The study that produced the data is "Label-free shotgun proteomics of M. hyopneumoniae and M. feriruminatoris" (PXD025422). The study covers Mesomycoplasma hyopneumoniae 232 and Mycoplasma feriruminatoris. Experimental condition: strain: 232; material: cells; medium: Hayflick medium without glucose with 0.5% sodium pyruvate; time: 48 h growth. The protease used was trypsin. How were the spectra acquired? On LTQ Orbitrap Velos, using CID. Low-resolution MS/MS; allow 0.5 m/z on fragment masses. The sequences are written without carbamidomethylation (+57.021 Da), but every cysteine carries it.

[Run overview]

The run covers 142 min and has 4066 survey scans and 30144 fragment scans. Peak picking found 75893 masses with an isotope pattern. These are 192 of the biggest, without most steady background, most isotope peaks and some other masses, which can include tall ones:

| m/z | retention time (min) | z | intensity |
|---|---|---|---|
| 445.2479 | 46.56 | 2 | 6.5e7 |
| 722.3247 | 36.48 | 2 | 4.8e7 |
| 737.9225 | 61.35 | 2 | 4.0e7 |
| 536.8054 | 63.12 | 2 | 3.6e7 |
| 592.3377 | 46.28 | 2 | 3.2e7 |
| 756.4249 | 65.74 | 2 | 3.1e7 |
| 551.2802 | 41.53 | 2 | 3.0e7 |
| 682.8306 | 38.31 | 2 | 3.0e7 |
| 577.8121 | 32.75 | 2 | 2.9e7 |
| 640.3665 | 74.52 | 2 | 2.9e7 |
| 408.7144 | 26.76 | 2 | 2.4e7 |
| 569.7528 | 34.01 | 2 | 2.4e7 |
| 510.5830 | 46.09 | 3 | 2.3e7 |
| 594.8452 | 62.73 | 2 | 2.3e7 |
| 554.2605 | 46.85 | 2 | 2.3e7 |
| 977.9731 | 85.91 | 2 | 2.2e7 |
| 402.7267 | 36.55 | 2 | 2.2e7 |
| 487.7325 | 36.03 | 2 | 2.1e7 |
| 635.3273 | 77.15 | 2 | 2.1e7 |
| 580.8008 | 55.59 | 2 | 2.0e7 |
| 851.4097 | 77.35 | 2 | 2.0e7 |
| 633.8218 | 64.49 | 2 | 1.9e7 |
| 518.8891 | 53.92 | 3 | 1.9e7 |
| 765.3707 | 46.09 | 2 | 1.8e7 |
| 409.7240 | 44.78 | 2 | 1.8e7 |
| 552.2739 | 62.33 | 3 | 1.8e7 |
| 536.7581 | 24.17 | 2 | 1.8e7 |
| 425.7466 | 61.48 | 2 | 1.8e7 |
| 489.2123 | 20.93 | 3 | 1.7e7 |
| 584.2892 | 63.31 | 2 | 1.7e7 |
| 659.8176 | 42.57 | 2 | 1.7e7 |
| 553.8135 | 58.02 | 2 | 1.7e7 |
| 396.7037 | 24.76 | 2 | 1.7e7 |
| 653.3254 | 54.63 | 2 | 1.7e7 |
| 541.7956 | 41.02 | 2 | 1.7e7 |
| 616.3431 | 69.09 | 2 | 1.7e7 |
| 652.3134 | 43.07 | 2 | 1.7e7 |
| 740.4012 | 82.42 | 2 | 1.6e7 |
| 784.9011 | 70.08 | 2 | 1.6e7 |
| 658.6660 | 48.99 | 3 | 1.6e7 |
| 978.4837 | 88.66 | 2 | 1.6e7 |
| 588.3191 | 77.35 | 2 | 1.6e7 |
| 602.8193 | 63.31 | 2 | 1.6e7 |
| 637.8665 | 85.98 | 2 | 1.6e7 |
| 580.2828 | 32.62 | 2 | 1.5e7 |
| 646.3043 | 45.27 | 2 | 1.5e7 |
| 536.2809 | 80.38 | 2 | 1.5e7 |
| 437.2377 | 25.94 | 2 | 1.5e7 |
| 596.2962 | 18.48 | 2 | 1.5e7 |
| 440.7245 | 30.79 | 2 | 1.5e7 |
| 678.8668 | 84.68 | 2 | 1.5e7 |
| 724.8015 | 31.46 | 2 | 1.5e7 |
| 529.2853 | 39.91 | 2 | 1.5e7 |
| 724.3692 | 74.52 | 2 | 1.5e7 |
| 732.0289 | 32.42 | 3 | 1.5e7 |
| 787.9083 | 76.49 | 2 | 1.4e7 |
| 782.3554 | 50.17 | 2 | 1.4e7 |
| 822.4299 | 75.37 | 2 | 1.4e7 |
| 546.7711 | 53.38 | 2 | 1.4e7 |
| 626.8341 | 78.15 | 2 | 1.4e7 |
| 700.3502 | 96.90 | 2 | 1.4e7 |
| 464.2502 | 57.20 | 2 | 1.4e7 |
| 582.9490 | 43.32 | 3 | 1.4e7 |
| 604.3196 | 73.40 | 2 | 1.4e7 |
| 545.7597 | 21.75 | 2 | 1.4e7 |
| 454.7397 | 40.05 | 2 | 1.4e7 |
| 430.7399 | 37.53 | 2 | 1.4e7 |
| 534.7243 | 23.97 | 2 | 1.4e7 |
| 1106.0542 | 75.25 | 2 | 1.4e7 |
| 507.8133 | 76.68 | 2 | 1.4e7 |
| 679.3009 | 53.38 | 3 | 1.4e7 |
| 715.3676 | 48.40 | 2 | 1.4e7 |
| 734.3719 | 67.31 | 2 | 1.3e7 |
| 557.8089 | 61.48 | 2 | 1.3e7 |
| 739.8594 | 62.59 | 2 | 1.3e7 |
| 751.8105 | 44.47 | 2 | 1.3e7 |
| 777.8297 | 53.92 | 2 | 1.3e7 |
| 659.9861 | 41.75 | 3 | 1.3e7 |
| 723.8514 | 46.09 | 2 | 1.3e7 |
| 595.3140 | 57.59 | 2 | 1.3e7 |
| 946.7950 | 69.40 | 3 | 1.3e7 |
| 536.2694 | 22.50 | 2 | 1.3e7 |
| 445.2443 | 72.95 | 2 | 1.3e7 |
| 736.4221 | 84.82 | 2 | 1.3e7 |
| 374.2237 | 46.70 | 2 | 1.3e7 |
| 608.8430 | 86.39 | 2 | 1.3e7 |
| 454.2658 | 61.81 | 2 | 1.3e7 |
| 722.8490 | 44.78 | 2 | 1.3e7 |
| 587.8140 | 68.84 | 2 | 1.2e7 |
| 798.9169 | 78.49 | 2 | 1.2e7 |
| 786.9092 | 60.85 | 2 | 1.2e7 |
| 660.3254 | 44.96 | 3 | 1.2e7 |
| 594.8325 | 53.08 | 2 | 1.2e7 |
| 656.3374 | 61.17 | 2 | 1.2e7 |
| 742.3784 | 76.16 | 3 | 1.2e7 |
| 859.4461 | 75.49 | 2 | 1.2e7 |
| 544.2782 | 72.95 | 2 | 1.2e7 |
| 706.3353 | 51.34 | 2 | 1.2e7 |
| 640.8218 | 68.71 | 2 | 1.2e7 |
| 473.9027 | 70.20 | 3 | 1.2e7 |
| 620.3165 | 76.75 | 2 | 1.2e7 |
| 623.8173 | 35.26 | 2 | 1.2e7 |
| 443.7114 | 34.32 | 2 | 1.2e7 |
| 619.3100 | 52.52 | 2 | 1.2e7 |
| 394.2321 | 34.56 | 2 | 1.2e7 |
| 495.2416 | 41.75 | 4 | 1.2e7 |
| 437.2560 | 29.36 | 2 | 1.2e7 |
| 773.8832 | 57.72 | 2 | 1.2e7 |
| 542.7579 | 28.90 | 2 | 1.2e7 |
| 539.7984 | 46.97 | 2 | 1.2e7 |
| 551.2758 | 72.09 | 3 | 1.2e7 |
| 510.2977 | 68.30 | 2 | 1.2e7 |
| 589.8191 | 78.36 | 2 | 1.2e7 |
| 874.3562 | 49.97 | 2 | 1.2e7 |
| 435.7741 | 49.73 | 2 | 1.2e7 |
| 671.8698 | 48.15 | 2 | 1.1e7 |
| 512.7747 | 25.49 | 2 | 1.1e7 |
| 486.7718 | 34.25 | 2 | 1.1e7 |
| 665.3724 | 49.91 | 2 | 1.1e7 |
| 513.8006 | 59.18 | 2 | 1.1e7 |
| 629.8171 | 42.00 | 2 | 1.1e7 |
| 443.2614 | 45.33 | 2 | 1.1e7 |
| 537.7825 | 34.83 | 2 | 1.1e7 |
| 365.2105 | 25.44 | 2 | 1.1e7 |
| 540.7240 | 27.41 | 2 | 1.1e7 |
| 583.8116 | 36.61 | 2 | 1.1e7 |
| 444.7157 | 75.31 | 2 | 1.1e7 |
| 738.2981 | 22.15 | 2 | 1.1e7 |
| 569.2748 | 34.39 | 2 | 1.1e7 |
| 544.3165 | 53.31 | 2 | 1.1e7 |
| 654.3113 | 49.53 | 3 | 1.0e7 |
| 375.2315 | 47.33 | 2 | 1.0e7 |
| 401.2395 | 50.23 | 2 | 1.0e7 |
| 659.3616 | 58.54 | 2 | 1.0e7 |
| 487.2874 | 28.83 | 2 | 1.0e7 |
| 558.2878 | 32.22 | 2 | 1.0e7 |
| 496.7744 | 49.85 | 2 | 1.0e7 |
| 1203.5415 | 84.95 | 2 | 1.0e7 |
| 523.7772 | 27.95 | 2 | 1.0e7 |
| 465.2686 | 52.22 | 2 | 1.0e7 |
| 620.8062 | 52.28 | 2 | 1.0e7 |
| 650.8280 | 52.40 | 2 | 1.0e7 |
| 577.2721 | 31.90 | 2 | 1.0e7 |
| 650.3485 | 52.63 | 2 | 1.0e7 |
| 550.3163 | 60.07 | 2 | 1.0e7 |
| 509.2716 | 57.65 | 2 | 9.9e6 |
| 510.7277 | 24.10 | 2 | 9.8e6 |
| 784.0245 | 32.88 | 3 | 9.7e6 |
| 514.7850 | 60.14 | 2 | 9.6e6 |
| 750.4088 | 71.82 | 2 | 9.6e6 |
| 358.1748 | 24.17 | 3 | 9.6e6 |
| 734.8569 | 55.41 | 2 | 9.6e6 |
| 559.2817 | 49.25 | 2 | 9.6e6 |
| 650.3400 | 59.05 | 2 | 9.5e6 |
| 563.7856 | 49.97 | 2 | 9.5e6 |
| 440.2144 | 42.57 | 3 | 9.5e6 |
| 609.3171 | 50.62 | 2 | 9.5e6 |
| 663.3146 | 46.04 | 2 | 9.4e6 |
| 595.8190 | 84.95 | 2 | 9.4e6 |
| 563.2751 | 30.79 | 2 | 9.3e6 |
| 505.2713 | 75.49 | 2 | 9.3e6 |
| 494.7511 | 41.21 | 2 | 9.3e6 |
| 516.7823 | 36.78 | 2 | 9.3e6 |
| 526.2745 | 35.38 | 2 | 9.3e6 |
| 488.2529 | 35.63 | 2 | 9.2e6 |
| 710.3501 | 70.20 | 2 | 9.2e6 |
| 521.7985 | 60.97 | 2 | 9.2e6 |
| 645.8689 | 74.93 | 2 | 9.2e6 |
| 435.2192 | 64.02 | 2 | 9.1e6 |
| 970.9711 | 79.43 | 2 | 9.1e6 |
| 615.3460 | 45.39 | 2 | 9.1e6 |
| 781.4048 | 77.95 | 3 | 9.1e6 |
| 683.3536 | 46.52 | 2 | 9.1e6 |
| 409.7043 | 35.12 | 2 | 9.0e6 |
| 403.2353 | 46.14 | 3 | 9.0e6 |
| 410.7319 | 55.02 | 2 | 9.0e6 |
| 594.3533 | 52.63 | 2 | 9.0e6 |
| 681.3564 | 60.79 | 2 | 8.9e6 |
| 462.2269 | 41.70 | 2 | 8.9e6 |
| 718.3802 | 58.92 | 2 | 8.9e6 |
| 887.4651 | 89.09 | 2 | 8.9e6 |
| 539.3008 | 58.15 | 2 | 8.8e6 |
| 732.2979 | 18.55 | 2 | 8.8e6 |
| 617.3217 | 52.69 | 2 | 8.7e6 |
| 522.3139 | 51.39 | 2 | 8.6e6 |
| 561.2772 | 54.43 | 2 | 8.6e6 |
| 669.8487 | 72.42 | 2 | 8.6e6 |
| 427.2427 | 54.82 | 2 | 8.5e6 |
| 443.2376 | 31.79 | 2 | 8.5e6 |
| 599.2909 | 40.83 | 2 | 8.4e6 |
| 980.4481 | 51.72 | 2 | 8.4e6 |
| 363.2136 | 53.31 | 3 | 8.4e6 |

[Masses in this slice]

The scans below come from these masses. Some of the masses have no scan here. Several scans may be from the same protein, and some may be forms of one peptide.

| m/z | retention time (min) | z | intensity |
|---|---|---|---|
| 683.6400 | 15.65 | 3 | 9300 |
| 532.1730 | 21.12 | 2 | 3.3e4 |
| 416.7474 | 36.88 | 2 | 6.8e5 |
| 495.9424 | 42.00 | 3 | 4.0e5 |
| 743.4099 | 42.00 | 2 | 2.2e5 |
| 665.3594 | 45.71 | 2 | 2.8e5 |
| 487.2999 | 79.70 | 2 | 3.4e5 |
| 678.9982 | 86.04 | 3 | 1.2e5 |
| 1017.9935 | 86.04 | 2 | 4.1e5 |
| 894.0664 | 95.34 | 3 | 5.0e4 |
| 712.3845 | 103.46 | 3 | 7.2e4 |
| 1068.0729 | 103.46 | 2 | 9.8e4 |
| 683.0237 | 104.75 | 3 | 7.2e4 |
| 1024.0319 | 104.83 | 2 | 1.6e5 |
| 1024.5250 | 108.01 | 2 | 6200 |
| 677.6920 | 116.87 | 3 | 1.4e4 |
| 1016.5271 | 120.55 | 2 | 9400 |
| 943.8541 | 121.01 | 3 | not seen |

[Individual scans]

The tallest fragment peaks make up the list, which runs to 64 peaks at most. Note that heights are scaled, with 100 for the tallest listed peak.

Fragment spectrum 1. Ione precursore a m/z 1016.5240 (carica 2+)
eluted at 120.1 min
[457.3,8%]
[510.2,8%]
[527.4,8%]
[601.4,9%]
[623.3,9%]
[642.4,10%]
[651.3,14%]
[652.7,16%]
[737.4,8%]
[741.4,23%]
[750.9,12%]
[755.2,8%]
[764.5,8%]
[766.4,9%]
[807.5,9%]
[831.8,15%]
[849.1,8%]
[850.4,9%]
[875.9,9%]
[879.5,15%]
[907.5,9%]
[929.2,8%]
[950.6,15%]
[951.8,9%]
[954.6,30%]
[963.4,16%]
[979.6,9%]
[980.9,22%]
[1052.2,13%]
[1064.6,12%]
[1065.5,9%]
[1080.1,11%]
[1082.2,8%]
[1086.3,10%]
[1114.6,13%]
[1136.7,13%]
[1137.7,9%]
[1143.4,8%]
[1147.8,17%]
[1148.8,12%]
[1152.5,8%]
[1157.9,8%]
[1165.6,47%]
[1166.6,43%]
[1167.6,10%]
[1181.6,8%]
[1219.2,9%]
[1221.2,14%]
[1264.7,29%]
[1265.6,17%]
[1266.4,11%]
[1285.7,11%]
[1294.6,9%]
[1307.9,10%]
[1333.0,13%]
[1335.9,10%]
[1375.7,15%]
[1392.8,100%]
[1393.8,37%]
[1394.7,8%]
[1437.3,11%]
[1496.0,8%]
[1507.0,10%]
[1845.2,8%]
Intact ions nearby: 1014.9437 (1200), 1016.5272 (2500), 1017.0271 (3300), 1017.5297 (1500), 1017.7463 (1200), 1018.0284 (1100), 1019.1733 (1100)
Possible peptides:
* IALN[Deamidated]NIGAVTNALDLMMEK [60%]
* IALNN[Deamidated]IGAVTNALDLMMEK [35%]
The fragments leave the site open.
Peak labels for the leading candidate: 1392.8 = y13+; 1165.6 = y10+; 1166.6 = y10+ isotope; 1393.8 = y13+ isotope; 1264.7 = y11+; 1265.6 = y11+ isotope; 879.5 = y7+; 950.6 = y8+; 1375.7 = y13-NH3+; 651.3 = y5+; 1136.7 = b12-NH3+; 1064.6 = y9+; 623.3 = b6-NH3+; 766.4 = y6+; 1065.5 = y9+ isotope; 850.4 = b9-NH3+; 1137.7 = b12-NH3+ isotope; 527.4 = b5+; 510.2 = b5-NH3+

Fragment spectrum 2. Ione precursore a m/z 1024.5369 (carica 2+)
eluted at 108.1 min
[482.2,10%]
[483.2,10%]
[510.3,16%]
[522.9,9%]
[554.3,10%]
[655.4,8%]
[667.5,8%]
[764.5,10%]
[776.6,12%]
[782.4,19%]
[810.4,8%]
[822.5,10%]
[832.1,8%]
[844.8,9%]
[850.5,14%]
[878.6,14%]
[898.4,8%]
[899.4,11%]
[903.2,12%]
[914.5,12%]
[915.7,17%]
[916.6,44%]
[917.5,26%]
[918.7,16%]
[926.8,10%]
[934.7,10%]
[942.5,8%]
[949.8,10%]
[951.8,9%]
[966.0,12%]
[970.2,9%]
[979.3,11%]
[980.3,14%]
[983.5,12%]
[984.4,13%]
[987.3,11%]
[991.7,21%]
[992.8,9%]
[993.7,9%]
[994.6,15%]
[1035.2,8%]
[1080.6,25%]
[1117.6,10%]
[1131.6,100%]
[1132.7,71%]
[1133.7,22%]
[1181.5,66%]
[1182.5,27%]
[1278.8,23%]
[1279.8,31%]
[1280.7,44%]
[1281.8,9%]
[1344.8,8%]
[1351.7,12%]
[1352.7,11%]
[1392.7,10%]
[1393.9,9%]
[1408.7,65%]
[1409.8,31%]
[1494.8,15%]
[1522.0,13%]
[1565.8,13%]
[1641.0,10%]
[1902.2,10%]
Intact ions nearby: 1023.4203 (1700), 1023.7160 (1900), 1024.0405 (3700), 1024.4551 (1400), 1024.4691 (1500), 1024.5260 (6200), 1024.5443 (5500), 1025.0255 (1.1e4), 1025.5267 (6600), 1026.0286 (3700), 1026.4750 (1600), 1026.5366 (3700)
Possible peptides:
* IALNNIGAVTNALDLM[Oxidation]MEK isolated at M+1 [50%]
* IALNN[Deamidated]IGAVTNALDLM[Oxidation]MEK [20%]
* IALN[Deamidated]NIGAVTNALDLM[Oxidation]MEK [15%]
* IALNNIGAVTNALDLMM[Oxidation]EK isolated at M+1 [15%]
Peak labels for the leading candidate: 1181.5 = y10+; 1408.7 = y13+; 1280.7 = y11+; 1409.8 = y13+ isotope; 1182.5 = y10+ isotope; 1080.6 = y9+; 782.4 = y6+; 1522.0 = y14+; 1351.7 = y12+; 1352.7 = y12+ isotope; 1641.0 = b16+; 554.3 = y4+; 1281.8 = y11+ isotope; 667.5 = y5+; 810.4 = y15-NH3++

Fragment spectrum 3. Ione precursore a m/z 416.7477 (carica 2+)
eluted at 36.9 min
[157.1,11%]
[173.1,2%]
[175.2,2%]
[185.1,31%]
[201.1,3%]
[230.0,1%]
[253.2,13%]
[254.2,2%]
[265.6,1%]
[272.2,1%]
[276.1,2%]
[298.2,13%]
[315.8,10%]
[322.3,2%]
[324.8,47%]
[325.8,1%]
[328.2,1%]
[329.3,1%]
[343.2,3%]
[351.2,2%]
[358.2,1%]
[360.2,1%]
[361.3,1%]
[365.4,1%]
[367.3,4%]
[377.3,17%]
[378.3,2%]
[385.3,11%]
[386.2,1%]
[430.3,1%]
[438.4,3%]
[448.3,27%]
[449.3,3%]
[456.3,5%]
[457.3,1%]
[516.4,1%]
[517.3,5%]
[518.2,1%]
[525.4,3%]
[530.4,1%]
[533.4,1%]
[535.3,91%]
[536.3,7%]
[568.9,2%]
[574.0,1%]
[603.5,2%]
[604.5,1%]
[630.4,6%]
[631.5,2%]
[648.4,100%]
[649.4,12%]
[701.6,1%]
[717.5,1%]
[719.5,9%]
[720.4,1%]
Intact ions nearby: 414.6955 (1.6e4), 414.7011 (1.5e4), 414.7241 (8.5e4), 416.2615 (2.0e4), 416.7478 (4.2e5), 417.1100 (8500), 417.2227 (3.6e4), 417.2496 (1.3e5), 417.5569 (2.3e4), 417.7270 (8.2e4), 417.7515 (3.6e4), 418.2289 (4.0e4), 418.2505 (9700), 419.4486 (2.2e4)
Possible peptides:
* LAISATTR [99%]
Peak labels: 648.4 = y6+; 535.3 = y5+; 324.8 = y6++; 185.1 = b2+; 448.3 = y4+; 377.3 = y3+; 298.2 = b3+; 649.4 = y6+ isotope; 157.1 = y1-H2O+ or a2+; 385.3 = b4+; 315.8 = y6-H2O++; 719.5 = y7+; 536.3 = y5+ isotope; 456.3 = b5+; 517.3 = y5-H2O+; 367.3 = b4-H2O+; 438.4 = b5-H2O+; 449.3 = y4+ isotope; 276.1 = y2+; 378.3 = y3+ isotope; 386.2 = b4+ isotope; 720.4 = y7+ isotope; 457.3 = b5+ isotope; 518.2 = y5-H2O+ isotope

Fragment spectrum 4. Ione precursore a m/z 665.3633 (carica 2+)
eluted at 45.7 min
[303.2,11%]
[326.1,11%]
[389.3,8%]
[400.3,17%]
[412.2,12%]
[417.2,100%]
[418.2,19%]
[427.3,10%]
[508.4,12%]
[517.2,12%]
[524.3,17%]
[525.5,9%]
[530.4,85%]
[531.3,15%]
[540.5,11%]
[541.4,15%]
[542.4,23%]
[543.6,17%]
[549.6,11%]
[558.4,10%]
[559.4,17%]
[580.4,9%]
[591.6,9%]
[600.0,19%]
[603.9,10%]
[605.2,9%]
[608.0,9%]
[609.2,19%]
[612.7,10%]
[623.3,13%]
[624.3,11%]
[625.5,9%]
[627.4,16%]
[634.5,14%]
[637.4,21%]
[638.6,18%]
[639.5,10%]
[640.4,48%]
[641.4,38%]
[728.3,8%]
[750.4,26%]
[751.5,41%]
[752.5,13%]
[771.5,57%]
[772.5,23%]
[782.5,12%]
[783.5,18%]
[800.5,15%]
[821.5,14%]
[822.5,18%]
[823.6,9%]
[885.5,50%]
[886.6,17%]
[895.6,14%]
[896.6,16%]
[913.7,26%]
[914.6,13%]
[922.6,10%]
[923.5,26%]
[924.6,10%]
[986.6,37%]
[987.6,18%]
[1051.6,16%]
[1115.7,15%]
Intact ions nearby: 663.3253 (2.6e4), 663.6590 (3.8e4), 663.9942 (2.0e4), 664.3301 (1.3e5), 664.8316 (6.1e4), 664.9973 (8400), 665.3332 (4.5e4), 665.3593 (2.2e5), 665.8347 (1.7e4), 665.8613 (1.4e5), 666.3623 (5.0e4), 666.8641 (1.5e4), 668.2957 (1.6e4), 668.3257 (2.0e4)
Possible peptides:
* LTETNIQINQR [90%]
Peak labels: 417.2 = y3+; 530.4 = y4+; 771.5 = y6+; 885.5 = y7+; 986.6 = y8+; 913.7 = b8+; 772.5 = y6+ isotope; 418.2 = y3+ isotope; 783.5 = b7-NH3+; 987.6 = y8+ isotope; 400.3 = y3-NH3+; 886.6 = y7+ isotope; 559.4 = b5+; 531.3 = y4+ isotope; 1115.7 = y9+; 800.5 = b7+; 541.4 = b5-H2O+; 895.6 = b8-H2O+; 914.6 = b8+ isotope; 782.5 = b7-H2O+; 303.2 = y2+; 427.3 = b4-H2O+; 558.4 = y9++

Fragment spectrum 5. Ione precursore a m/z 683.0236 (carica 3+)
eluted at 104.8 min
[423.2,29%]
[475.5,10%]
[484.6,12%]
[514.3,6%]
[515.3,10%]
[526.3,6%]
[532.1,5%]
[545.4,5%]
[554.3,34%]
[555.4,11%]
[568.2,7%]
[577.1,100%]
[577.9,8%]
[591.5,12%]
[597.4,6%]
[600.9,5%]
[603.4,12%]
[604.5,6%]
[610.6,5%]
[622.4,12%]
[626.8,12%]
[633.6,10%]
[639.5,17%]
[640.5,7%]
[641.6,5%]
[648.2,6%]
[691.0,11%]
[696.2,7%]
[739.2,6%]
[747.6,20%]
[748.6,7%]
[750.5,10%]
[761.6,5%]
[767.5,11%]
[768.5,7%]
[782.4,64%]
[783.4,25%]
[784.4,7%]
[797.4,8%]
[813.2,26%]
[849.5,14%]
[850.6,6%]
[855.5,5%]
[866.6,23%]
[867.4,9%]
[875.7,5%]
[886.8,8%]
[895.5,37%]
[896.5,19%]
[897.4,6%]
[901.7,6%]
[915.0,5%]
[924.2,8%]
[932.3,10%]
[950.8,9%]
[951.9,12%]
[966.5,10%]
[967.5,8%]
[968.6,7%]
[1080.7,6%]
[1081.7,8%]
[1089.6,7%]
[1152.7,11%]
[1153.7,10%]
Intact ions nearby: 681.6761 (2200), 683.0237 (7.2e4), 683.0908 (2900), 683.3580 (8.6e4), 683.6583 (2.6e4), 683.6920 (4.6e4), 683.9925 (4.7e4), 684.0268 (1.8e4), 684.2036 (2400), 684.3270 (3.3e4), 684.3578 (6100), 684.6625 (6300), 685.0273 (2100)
Possible peptides:
* IALNNIGAVTNALDLMM[Oxidation]EK [95%]
Peak labels: 577.1 = b12++; 782.4 = y6+; 895.5 = y7+; 554.3 = y4+; 423.2 = y3+; 813.2 = b16++; 783.4 = y6+ isotope; 866.6 = b9+; 747.6 = b15++; 896.5 = y7+ isotope; 639.5 = b6+; 849.5 = b9-NH3+; 484.6 = b10++; 591.5 = y10++; 622.4 = b6-NH3+; 767.5 = b8+; 691.0 = b14++; 555.4 = y4+ isotope; 1152.7 = b12+; 750.5 = b8-NH3+; 966.5 = y8+; 932.3 = y17++; 633.6 = b13++; 475.5 = b10-H2O++; 867.4 = b9+ isotope; 1081.7 = b11+; 768.5 = b8+ isotope; 640.5 = b6+ isotope; 526.3 = b5+; 1080.7 = y9+; 850.6 = b9-NH3+ isotope; 875.7 = y16++; 761.6 = y14++

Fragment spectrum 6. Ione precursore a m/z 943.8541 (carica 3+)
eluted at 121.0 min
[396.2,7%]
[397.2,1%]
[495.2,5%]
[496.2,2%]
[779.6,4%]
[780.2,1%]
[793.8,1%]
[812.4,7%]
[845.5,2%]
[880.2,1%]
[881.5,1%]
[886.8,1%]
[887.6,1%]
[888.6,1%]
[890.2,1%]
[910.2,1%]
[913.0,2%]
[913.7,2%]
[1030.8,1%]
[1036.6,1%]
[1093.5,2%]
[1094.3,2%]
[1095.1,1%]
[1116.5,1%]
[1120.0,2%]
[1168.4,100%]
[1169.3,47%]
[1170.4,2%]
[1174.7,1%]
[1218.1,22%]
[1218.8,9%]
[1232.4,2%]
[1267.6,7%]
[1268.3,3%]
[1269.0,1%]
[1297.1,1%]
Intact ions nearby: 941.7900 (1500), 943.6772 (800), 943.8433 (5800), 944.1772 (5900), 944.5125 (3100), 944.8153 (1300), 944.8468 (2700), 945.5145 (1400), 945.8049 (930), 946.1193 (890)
Possible peptides: unidentified

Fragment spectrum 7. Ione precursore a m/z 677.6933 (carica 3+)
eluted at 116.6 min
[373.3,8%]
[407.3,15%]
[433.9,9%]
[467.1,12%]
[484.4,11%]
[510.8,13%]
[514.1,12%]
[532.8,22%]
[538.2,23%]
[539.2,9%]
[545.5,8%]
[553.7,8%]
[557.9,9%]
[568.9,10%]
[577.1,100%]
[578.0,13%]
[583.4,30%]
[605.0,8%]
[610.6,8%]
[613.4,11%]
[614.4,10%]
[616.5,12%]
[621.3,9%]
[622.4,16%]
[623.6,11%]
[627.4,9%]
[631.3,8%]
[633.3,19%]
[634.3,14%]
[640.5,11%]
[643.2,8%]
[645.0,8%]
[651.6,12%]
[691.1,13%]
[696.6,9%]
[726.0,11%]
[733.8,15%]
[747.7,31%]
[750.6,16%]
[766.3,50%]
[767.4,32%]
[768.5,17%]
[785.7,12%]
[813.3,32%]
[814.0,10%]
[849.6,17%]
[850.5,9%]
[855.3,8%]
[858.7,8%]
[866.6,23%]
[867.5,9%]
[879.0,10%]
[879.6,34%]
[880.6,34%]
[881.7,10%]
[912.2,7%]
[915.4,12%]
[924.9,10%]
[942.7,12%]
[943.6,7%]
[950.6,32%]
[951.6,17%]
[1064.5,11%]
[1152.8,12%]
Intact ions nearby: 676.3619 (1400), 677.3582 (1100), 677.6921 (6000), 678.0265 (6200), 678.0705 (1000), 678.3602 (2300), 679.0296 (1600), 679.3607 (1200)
Relative to scan 5, the neutral mass is about 15.99 Da lighter. Recurring here: scan 5's b9+, b10++, b12+, b12++, b14++, b15++ and b16++. Moved by the same mass: scan 5's y3+ to 407.3, y4+ to 538.2, y6+ to 766.3, y7+ to 879.6, y8+ to 950.6.
Possible peptides:
* IALNNIGAVTNALDLMMEK [99%]
Peak labels: 577.1 = b12++; 766.3 = y6+; 879.6 = y7+; 950.6 = y8+; 813.3 = b16++; 747.7 = b15++; 583.4 = y10++; 866.6 = b9+; 538.2 = y4+; 951.6 = y8+ isotope; 622.4 = b6-NH3+; 407.3 = y3+; 691.1 = b14++; 1152.8 = b12+; 651.6 = y5+; 1064.5 = y9+; 484.4 = b10++; 539.2 = y4+ isotope; 433.9 = b9++; 696.6 = b7+; 858.7 = y16-H2O++

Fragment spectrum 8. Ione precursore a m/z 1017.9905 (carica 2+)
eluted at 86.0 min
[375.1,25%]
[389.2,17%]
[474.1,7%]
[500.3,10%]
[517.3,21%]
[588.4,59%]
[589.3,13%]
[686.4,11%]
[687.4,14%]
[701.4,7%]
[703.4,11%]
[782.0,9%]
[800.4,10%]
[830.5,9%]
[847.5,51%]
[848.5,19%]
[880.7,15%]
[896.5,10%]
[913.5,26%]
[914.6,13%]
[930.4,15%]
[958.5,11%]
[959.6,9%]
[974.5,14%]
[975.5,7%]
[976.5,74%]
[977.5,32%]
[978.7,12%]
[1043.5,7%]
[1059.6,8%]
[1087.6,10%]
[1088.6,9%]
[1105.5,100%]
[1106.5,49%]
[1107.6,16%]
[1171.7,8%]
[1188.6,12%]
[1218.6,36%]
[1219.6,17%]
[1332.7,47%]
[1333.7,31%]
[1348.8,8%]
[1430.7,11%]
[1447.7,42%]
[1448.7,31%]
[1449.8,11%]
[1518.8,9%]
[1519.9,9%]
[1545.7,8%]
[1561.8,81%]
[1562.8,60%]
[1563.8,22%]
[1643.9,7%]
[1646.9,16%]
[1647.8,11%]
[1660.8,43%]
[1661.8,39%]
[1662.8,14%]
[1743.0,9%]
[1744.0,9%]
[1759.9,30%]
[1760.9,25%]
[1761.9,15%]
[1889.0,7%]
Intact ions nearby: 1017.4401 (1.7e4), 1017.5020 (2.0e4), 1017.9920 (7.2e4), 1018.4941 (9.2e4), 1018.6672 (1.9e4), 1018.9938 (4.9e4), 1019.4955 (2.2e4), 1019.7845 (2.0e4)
Possible peptides:
* FQVVNDNLEECVAQIEK [99%]
Peak labels: 1105.5 = y9+; 1561.8 = y13+; 976.5 = y8+; 1562.8 = y13+ isotope; 588.4 = y5+ or b5+; 847.5 = y7+; 1106.5 = y9+ isotope; 1332.7 = y11+; 1660.8 = y14+; 1447.7 = y12+; 1661.8 = y14+ isotope; 1218.6 = y10+; 977.5 = y8+ isotope; 1448.7 = y12+ isotope; 1333.7 = y11+ isotope; 1759.9 = y15+; 913.5 = b8-NH3+; 375.1 = b3+; 1760.9 = y15+ isotope; 517.3 = y4+; 848.5 = y7+ isotope; 1219.6 = y10+ isotope; 389.2 = y3+; 1646.9 = b14+; 880.7 = y15++; 930.4 = b8+; 687.4 = y6+; 914.6 = b8-NH3+ isotope; 1188.6 = b10+; 1647.8 = b14+ isotope; 703.4 = b6+; 686.4 = b6-NH3+; 1430.7 = y12-NH3+ or b12-NH3+; 958.5 = y8-H2O+; 1087.6 = y9-H2O+; 500.3 = y4-NH3+; 800.4 = b7-NH3+; 1518.8 = b13+; 830.5 = y7-NH3+; 1519.9 = b13+ isotope; 1088.6 = y9-H2O+ isotope; 1348.8 = b11+; 1059.6 = b9+; 1171.7 = b10-NH3+; 1889.0 = b16+; 474.1 = b4+; 1643.9 = y14-NH3+

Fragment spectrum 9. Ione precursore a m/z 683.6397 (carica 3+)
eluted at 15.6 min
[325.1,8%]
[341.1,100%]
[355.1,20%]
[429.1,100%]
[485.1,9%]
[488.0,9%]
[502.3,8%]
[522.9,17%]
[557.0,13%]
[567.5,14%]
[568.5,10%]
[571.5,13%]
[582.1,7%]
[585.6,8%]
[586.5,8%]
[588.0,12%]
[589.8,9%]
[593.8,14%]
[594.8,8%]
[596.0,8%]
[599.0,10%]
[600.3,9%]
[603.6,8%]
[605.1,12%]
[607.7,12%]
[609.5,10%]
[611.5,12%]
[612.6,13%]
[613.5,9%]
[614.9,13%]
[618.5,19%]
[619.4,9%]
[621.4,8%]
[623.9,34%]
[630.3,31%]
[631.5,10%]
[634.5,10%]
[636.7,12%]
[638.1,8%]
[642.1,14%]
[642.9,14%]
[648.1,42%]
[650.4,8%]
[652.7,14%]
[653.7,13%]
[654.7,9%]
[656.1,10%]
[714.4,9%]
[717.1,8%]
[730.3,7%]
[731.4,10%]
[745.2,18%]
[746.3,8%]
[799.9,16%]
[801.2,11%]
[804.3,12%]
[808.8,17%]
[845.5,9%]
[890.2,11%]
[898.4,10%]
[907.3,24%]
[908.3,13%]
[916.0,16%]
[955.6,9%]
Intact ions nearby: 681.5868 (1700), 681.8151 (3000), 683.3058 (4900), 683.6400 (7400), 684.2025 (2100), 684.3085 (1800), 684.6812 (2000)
Possible peptides: none found

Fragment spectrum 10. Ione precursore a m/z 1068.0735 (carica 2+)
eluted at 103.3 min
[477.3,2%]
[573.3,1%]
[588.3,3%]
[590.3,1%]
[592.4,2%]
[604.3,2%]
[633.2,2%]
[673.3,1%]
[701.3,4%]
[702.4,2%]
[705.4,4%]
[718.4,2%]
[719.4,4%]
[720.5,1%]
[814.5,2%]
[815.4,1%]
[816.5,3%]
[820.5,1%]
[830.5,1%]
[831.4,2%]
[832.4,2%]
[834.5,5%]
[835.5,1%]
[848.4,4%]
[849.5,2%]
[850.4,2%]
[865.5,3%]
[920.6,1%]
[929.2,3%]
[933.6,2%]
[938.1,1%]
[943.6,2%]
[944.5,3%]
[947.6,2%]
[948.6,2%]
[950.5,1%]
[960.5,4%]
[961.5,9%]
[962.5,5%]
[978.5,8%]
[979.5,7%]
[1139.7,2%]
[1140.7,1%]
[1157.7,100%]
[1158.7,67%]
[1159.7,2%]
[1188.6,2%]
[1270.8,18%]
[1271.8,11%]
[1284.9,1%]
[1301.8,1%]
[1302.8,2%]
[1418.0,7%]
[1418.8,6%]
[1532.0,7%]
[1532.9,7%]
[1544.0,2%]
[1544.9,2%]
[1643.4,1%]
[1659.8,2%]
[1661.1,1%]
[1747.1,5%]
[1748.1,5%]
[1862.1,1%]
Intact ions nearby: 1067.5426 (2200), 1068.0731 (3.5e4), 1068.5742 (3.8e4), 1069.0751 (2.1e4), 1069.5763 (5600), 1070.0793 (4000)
Possible peptides:
* FIQSQNFIPLLEIDTTGAK [99%]
Peak labels: 1157.7 = y11+; 1158.7 = y11+ isotope; 1270.8 = y12+; 1271.8 = y12+ isotope; 961.5 = b8-NH3+; 978.5 = b8+; 1532.0 = y14+; 1418.0 = y13+; 1532.9 = y14+ isotope; 1418.8 = y13+ isotope; 834.5 = y8+; 962.5 = b8-NH3+ isotope; 1748.1 = y16+ isotope; 1747.1 = y16+; 848.4 = b7-NH3+; 960.5 = b8-H2O+; 701.3 = b6-NH3+; 705.4 = y7+; 865.5 = b7+; 816.5 = y8-H2O+; 929.2 = y17-H2O++; 592.4 = y6+; 702.4 = b6-NH3+ isotope; 477.3 = y5+; 718.4 = b6+; 947.6 = y9+; 849.5 = b7-NH3+ isotope; 1188.6 = b10+; 835.5 = y8+ isotope

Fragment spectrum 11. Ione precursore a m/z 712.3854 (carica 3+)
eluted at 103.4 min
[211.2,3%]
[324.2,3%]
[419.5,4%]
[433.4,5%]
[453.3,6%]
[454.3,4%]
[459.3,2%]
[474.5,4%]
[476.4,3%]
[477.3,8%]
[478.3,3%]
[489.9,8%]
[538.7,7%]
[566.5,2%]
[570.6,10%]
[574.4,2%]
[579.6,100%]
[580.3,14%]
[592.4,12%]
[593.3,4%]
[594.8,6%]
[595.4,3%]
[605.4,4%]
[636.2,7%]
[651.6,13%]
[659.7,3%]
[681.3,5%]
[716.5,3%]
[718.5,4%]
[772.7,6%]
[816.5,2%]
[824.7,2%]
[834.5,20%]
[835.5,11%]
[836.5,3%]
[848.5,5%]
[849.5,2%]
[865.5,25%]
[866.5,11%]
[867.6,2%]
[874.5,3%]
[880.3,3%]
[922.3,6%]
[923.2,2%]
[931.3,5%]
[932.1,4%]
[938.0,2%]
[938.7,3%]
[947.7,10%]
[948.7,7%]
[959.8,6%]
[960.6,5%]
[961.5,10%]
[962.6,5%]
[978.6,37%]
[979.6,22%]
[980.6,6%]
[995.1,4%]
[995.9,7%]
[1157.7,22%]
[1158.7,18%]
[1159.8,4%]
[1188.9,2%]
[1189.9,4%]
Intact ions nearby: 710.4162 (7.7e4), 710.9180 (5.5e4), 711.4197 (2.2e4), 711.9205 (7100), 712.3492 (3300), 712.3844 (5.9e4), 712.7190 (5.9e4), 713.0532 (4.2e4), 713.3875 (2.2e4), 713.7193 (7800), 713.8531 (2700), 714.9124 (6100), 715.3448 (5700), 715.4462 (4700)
The same neutral mass as scan 10, at another charge and at about the same time. The peaks in common include scan 10's b6+, b7+, b8+, y5+, y6+, y8+, y9+ and y11+.
Possible peptides:
* FIQSQNFIPLLEIDTTGAK [99%]
Peak labels: 579.6 = y11++; 978.6 = b8+; 865.5 = b7+; 1157.7 = y11+; 979.6 = b8+ isotope; 834.5 = y8+; 1158.7 = y11+ isotope; 651.6 = b11++; 592.4 = y6+; 866.5 = b7+ isotope; 835.5 = y8+ isotope; 961.5 = b8-NH3+; 570.6 = y11-H2O++; 947.7 = y9+; 477.3 = y5+; 489.9 = b8++; 948.7 = y9+ isotope; 959.8 = b17++; 962.6 = b8-NH3+ isotope; 848.5 = b7-NH3+; 593.3 = y6+ isotope; 474.5 = y9++; 718.5 = b6+; 476.4 = b4+; 478.3 = y5+ isotope; 816.5 = y8-H2O+; 849.5 = b7-NH3+ isotope; 938.0 = y17++; 574.4 = y6-H2O+

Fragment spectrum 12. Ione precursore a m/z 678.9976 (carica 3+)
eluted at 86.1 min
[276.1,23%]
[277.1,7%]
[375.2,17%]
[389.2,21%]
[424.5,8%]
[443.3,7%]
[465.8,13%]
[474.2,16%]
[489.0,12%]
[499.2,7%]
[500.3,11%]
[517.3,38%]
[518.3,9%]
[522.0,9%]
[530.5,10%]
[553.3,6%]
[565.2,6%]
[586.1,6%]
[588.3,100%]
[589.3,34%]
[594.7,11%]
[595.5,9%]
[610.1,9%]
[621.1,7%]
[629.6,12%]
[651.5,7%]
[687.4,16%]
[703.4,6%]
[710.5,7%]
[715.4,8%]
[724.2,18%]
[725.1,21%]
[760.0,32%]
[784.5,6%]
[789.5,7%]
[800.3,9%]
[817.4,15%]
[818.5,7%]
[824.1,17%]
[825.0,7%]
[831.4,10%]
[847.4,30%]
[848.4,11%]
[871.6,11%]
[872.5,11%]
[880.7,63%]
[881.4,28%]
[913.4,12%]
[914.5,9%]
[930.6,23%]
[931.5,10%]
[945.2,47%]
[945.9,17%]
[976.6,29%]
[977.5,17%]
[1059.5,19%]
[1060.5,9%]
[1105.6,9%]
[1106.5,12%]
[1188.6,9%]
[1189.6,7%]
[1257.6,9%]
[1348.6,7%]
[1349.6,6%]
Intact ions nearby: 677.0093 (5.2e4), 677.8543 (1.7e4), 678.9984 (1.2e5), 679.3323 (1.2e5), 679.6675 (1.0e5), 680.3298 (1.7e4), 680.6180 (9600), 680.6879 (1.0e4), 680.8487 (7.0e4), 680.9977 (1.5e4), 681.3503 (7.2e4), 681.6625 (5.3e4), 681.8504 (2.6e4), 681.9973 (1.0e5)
The same neutral mass as scan 8, at another charge and at about the same time. Recurring here: that scan's b10+, b11+, y3+, y4+, y6+, y7+, y8+ and y9+.
Possible peptides:
* FQVVNDNLEECVAQIEK [99%]
Peak labels: 588.3 = y5+ or b5+; 880.7 = y15++ or b15++; 945.2 = b16++; 517.3 = y4+; 760.0 = b13++; 847.4 = y7+; 976.6 = y8+; 276.1 = b2+ or y2+; 930.6 = b8+; 389.2 = y3+; 1059.5 = b9+; 724.2 = y12++ or b12++; 375.2 = b3+; 824.1 = b14++; 977.5 = y8+ isotope; 474.2 = b4+; 687.4 = y6+; 817.4 = b7+; 465.8 = b8++; 489.0 = y8++; 913.4 = b8-NH3+; 594.7 = b10++; 848.4 = y7+ isotope; 871.6 = b15-H2O++ or y15-H2O++; 500.3 = y4-NH3+; 530.5 = b9++; 931.5 = b8+ isotope; 1188.6 = b10+; 518.3 = y4+ isotope; 1105.6 = y9+; 610.1 = y10++; 800.3 = b7-NH3+; 914.5 = b8-NH3+ isotope; 1060.5 = b9+ isotope; 424.5 = y7++; 1189.6 = b10+ isotope; 499.2 = y4-H2O+; 1348.6 = b11+; 818.5 = b7+ isotope; 1349.6 = b11+ isotope; 703.4 = b6+; 553.3 = y9++

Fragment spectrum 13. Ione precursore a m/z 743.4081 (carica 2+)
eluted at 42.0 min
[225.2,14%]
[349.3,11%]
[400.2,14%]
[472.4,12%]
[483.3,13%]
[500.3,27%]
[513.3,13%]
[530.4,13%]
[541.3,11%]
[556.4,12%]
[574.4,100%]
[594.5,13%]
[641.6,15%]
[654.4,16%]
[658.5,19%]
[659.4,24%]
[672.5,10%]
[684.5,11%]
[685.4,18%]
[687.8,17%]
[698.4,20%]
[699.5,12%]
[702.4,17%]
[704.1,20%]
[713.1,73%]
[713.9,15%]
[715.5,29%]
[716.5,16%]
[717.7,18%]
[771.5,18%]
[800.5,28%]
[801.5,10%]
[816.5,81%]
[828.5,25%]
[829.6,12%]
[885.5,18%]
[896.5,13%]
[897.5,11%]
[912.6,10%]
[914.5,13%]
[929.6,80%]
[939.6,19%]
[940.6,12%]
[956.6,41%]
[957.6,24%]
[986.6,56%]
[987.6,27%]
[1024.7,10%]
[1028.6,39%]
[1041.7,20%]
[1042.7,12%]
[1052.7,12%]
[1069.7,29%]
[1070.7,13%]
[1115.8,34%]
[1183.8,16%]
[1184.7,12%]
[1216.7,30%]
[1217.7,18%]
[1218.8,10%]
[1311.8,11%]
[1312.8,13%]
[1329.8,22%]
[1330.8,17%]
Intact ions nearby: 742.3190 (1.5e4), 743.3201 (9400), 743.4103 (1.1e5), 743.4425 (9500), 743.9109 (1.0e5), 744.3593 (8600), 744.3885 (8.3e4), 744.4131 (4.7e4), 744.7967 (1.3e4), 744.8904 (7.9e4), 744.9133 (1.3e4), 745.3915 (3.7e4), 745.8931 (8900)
Relative to scan 4, the neutral mass is about 156.09 Da heavier. Shared peaks include scan 4's y4+, y6+, y7+, y8+ and y9+. Shifted by that mass: that scan's b5+ to 715.5 (b6+ here), b7+ to 956.6 (b8+ here), b8+ to 1069.7 (b9+ here).
Possible peptides:
* RLTETNIQINQR [99%]
Peak labels: 986.6 = y8+; 956.6 = b8+; 1115.8 = y9+; 1216.7 = y10+; 1069.7 = b9+; 715.5 = b6+; 800.5 = a7+; 500.3 = b4+; 987.6 = y8+ isotope; 828.5 = b7+; 957.6 = b8+ isotope; 1329.8 = y11+; 1041.7 = a9+; 698.4 = b6-NH3+; 939.6 = b8-NH3+; 658.5 = y5+; 771.5 = y6+; 1217.7 = y10+ isotope; 885.5 = y7+; 1330.8 = y11+ isotope; 716.5 = b6+ isotope; 1183.8 = b10+; 1070.7 = b9+ isotope; 530.4 = y4+; 513.3 = y4-NH3+; 1312.8 = y11-NH3+; 483.3 = b4-NH3+; 940.6 = b8-NH3+ isotope; 472.4 = a4+; 829.6 = b7+ isotope; 1184.7 = b10+ isotope; 1052.7 = b9-NH3+; 1311.8 = b11+

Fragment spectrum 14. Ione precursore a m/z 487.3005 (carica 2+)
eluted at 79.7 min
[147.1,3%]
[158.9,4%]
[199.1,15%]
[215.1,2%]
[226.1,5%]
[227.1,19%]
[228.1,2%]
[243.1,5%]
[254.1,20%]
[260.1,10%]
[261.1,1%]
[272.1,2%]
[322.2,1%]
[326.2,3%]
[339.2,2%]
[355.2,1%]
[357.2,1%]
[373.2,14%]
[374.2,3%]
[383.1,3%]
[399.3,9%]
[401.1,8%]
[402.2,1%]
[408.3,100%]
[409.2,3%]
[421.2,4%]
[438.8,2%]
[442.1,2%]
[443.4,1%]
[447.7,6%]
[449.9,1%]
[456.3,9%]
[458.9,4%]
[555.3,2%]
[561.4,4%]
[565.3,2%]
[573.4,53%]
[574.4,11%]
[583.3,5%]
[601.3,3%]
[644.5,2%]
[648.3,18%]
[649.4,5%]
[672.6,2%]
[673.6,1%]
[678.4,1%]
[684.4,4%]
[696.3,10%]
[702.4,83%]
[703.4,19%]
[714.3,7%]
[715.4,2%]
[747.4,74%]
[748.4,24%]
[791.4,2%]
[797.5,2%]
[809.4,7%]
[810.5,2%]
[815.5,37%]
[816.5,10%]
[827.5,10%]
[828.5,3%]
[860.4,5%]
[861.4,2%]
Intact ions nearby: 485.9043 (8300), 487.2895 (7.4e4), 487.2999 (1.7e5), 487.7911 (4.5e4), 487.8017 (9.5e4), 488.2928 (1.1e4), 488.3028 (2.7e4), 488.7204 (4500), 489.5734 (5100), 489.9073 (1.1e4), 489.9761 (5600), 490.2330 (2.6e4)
Possible peptides:
* GTIESLLLK [98%]
Peak labels: 408.3 = y7++; 702.4 = y6+; 573.4 = y5+; 815.5 = y7+; 254.1 = b3-H2O+; 703.4 = y6+ isotope; 373.2 = y3+; 574.4 = y5+ isotope; 827.5 = b8+; 260.1 = y2+; 816.5 = y7+ isotope; 696.3 = b7-H2O+; 399.3 = y7-H2O++; 401.1 = b4+; 809.4 = b8-H2O+; 714.3 = b7+; 243.1 = y2-NH3+; 583.3 = b6-H2O+; 458.9 = y8++; 158.9 = b2+; 684.4 = y6-H2O+; 383.1 = b4-H2O+; 828.5 = b8+ isotope; 147.1 = y1+; 374.2 = y3+ isotope; 601.3 = b6+; 555.3 = y5-H2O+; 715.4 = b7+ isotope; 797.5 = y7-H2O+; 272.1 = b3+; 810.5 = b8-H2O+ isotope; 402.2 = b4+ isotope

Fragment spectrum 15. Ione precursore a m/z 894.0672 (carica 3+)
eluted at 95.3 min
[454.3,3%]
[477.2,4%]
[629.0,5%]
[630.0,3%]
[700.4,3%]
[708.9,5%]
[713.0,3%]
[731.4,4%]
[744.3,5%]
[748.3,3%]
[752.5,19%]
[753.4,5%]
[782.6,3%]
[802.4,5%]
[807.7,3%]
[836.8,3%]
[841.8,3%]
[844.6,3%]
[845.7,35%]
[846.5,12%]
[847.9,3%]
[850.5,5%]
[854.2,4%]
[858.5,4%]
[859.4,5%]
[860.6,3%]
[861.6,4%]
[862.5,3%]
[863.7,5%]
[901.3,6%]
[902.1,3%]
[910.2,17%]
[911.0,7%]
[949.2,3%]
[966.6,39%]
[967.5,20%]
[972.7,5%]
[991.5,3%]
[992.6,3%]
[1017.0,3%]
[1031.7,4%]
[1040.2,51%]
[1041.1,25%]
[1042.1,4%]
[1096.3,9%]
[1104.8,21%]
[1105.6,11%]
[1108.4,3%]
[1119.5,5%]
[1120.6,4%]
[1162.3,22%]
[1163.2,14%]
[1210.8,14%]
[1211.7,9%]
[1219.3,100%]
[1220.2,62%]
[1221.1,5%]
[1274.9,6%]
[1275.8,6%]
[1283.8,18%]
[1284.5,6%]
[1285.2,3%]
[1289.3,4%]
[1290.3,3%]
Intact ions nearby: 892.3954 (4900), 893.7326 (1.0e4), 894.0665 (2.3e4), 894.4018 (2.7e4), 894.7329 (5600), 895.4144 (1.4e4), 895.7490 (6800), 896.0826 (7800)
Possible peptides:
* IENDEFIEWSCHFNNYYGTLK isolated at M+1 [98%]
Peak labels: 1219.3 = y19++; 1040.2 = y16++; 966.6 = y15++; 845.7 = y13++; 1162.3 = y18++; 1104.8 = y17++; 752.5 = y12++; 1283.8 = y20++; 910.2 = y14++; 1210.8 = b19++; 708.9 = y11++; 1119.5 = y9+; 629.0 = y10++; 858.5 = y7+; 1120.6 = y9+ isotope; 748.3 = b6+

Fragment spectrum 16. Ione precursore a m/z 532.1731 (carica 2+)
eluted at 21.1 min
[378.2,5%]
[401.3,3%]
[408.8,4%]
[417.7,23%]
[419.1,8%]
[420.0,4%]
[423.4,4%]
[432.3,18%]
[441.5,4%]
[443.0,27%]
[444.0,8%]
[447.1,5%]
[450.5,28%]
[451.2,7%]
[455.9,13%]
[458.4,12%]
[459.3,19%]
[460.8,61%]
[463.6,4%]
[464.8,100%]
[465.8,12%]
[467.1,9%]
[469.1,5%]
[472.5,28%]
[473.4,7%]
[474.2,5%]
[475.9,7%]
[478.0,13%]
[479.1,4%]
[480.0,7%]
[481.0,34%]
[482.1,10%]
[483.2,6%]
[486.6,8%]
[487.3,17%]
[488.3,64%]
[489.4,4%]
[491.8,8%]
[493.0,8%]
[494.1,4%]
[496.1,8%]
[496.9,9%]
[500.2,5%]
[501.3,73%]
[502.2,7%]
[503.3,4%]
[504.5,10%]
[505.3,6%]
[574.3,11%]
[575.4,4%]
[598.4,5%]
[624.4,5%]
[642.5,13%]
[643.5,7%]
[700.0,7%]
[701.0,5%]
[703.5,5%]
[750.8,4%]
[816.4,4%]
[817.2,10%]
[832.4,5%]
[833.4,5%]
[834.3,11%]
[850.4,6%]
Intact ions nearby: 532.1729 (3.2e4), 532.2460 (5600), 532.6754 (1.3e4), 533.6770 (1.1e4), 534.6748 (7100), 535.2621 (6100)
Possible peptides: not identified

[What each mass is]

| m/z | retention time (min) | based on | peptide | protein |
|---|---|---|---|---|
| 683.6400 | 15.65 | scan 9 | unknown | - |
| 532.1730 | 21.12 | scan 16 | unknown | - |
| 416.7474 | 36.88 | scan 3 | LAISATTR | gmk |
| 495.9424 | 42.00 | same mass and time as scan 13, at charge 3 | RLTETNIQINQR | gmk |
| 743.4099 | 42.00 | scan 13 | RLTETNIQINQR | gmk |
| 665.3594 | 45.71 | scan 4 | LTETNIQINQR | gmk |
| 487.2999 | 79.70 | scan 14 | GTIESLLLK | gmk |
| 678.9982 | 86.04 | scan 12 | FQVVNDNLEECVAQIEK | gmk |
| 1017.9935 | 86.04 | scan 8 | FQVVNDNLEECVAQIEK | gmk |
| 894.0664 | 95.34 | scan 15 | IENDEFIEWSCHFNNYYGTLK isolated at M+1 | gmk |
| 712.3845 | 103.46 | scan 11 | FIQSQNFIPLLEIDTTGAK | gmk |
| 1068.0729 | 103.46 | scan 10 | FIQSQNFIPLLEIDTTGAK | gmk |
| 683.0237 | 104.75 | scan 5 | IALNNIGAVTNALDLMM[Oxidation]EK | pdhB |
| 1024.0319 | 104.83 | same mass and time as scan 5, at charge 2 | IALNNIGAVTNALDLMM[Oxidation]EK | pdhB |
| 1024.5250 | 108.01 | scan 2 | IALNNIGAVTNALDLM[Oxidation]MEK isolated at M+1 (modification uncertain) | pdhB |
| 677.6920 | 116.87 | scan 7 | IALNNIGAVTNALDLMMEK | pdhB |
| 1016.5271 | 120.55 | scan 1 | IALN[Deamidated]NIGAVTNALDLMMEK (site uncertain) | pdhB |
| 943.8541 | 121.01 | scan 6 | unknown | - |

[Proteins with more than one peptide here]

- Scans 3, 4, 8, 10, 11, 12, 13, 14 and 15: 7 peptides of Guanylate kinase (gmk, Q601H3, Mesomycoplasma hyopneumoniae). These scans cover residues 20-28, 36-43, 67-87, 92-110, 145-156 and 172-188 of its 197 residues.